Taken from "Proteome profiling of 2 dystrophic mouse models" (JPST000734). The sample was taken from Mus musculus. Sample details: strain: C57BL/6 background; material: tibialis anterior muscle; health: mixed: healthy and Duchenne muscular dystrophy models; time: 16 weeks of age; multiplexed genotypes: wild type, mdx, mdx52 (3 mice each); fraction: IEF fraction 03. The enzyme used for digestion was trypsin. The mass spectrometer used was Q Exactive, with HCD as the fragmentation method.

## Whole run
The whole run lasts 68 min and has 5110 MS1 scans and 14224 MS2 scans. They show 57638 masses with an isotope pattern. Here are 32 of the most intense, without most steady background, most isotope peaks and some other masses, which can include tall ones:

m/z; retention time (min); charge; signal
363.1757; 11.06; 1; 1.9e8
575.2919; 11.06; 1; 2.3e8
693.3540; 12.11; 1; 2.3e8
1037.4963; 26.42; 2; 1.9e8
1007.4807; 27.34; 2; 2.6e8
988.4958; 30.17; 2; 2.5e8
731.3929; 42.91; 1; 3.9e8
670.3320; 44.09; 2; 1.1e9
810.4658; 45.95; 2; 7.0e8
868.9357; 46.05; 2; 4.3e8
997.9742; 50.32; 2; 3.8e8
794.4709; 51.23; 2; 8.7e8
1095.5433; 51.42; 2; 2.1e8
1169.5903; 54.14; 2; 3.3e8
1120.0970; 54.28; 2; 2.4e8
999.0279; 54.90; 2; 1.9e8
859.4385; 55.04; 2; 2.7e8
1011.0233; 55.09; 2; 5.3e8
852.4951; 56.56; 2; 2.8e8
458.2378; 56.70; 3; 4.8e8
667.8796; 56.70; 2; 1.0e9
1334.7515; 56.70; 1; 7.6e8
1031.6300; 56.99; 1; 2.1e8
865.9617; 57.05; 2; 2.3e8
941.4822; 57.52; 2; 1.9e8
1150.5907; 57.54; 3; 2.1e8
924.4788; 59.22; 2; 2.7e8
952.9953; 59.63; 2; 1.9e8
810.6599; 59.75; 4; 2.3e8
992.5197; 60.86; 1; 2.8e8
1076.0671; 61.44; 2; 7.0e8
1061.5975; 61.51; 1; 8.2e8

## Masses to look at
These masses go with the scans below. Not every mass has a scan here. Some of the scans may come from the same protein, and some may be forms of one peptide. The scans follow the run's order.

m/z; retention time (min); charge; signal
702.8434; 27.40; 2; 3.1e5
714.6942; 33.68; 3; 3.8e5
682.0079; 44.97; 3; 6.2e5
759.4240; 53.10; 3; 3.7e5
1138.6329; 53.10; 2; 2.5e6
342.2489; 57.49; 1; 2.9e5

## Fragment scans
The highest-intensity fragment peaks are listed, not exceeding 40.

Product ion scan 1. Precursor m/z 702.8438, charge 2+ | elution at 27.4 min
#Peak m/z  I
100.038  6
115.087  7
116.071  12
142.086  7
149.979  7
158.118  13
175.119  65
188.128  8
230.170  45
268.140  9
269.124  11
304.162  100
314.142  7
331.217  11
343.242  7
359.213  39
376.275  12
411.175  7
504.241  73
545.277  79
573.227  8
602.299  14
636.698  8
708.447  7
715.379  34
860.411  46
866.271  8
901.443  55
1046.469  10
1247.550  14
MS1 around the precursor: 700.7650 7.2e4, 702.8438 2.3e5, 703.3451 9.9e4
Marked peaks: 175.119 -> y1 +R, 304.162 -> y2 +E, 504.241 -> y4 +AE, 860.411 -> y8, 1046.469 -> y10 +AD, 359.213 -> b1 +(+229.16)-E, 545.277 -> b3 +AD, 602.299 -> b4 +G, 715.379 -> b5 +L, 901.443 -> b7 +AD, 331.217 -> a1, 230.170 -> whole tag
Putative peptide: (+229.16)-EADGLADAEER
ID confidence: 0.99
Protein: Myosin-4 (Myh4, Q5SX39)

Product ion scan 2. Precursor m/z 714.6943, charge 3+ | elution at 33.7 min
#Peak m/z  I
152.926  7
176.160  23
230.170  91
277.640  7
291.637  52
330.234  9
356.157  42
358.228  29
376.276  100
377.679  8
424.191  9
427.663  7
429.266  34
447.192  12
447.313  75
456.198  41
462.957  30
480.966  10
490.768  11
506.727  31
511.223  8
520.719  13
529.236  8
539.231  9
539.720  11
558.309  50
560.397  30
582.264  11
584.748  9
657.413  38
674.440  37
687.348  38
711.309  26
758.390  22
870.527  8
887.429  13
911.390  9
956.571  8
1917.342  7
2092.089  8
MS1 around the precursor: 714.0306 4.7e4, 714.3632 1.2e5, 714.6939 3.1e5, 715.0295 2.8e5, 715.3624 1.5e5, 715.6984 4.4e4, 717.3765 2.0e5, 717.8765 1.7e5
Marked peaks: 376.276 -> y1 +K(+229.16), 447.313 -> y2 +A, 560.397 -> y3 +L, 674.440 -> y4 +N, 358.228 -> b1 +(+229.16)-Q, 429.266 -> b2 +A, 582.264 -> b3 +E(+23.96), 711.309 -> b4 +E, 911.390 -> b6 +AE, 657.413 -> y4-NH3, 870.527 -> y6-NH3, 956.571 -> y7-H2O, 330.234 -> a1, 230.170 -> whole tag
Putative peptide: (+229.16)-QAEEAEEQSNVNLAK(+229.16) plus an aluminium ion in place of three protons (+23.958 Da), site not determined
ID confidence: 0.90
Protein: Myosin-4 (Myh4, Q5SX39) (or a close relative)

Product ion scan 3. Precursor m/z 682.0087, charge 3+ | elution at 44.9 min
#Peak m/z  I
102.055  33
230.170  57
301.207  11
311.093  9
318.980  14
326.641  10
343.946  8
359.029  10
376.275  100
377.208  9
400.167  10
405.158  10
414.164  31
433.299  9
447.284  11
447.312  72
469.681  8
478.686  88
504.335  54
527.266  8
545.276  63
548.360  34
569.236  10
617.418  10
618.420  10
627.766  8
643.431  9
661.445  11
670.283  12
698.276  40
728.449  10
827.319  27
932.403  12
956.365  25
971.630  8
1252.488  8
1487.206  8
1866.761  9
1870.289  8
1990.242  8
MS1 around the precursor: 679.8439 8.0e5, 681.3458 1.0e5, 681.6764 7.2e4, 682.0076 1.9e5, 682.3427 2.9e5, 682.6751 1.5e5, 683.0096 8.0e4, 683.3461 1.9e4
Marked peaks: 376.275 -> y1 +K(+229.16), 447.312 -> y2 +A, 548.360 -> y3 +T, 661.445 -> y4 +L, 301.207 -> b1 +(+229.16)-A, 545.276 -> b3 +ED, 698.276 -> b4 +E(+23.96), 827.319 -> b5 +E, 956.365 -> b6 +E, 643.431 -> y4-H2O, 527.266 -> b3-H2O, 670.283 -> a4, 102.055 -> immonium E, 230.170 -> whole tag
Putative peptide: (+229.16)-AEDEEEINAELTAK(+229.16), carrying an aluminium ion in place of three protons (+23.958 Da) at an undetermined site
ID confidence: 0.90
Protein: Myosin-4 (Myh4, Q5SX39) (or a close relative)

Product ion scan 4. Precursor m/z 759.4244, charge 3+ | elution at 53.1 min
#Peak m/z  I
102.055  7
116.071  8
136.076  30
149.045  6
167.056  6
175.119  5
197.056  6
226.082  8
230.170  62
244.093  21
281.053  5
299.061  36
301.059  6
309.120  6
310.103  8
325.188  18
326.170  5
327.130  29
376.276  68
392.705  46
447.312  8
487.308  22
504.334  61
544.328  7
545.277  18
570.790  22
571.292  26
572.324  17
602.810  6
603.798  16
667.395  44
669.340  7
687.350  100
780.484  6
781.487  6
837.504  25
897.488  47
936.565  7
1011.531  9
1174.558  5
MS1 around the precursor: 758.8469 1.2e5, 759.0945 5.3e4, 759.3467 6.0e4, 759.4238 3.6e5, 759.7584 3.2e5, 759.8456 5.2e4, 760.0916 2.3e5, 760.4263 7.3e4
Marked peaks: 376.276 -> y1 +K(+229.16), 504.334 -> y2 +Q, 667.395 -> y3 +Y, 780.484 -> y4 +L, 837.504 -> y5 +G, 936.565 -> y6 +V, 572.324 -> b2 +(+229.16)-NK(+100.02), 687.350 -> b3 +D, 392.705 -> b4^2 +P, 897.488 -> b5 +L, 1011.531 -> b6 +N, 570.790 -> b7^2 +E, 487.308 -> y2-NH3, 669.340 -> b3-H2O, 544.328 -> a2, 226.082 -> internal-NE-H2O, 244.093 -> internal-NE, 325.188 -> internal-PLN, 326.170 -> internal-DPL, 102.055 -> immonium E, 136.076 -> immonium Y, 230.170 -> whole tag, 571.292 -> b7^2 M+1
Putative peptide: (+229.16)-NK(+100.02)DPLNETVVGLYQK(+229.16)
ID confidence: 0.90
Protein: Myosin-4 (Myh4, Q5SX39) (or a close relative)

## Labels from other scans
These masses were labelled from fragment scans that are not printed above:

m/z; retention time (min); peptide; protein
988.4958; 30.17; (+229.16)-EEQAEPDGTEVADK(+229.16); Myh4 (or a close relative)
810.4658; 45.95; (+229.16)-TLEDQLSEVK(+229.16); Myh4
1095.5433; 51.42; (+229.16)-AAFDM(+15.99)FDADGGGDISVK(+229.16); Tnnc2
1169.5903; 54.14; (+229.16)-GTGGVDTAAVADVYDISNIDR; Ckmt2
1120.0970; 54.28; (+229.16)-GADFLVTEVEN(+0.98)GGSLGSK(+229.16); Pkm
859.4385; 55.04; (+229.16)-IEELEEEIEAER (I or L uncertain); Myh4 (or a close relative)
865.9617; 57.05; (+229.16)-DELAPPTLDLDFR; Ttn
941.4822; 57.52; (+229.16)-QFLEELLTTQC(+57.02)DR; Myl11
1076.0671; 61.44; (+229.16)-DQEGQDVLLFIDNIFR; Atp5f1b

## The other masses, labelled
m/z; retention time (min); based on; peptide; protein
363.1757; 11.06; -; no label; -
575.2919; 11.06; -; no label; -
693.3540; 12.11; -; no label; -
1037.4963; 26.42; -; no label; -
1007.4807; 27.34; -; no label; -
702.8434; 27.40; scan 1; (+229.16)-EADGLADAEER; Myh4
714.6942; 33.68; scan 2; (+229.16)-QAEEAEEQSNVNLAK(+229.16) and an aluminium ion in place of three protons (+23.958 Da), position not fixed by the fragments; Myh4 (or a close relative)
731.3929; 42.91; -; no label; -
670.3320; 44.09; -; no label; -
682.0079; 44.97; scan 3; (+229.16)-AEDEEEINAELTAK(+229.16) with an aluminium ion in place of three protons (+23.958 Da) (unlocalised); Myh4 (or a close relative)
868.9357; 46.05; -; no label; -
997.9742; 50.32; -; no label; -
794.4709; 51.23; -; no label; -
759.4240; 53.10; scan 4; (+229.16)-NK(+100.02)DPLNETVVGLYQK(+229.16); Myh4 (or a close relative)
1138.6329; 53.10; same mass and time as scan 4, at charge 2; (+229.16)-NK(+100.02)DPLNETVVGLYQK(+229.16); Myh4 (or a close relative)
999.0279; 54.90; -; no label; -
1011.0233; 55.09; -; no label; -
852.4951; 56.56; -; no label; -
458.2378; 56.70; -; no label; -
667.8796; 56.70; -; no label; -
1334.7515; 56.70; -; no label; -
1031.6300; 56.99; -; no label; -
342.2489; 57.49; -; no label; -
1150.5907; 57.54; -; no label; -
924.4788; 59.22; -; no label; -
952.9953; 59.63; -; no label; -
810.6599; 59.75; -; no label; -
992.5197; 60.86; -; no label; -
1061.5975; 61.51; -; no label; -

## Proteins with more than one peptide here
- Scans 1, 2, 3 and 4: 4 peptides of Myosin-4 (Myh4, Q5SX39). These scans cover residues 600-614, 898-908, 930-943 and 1885-1899 of its 1939 residues. 3 of the peptides could also come from a close relative.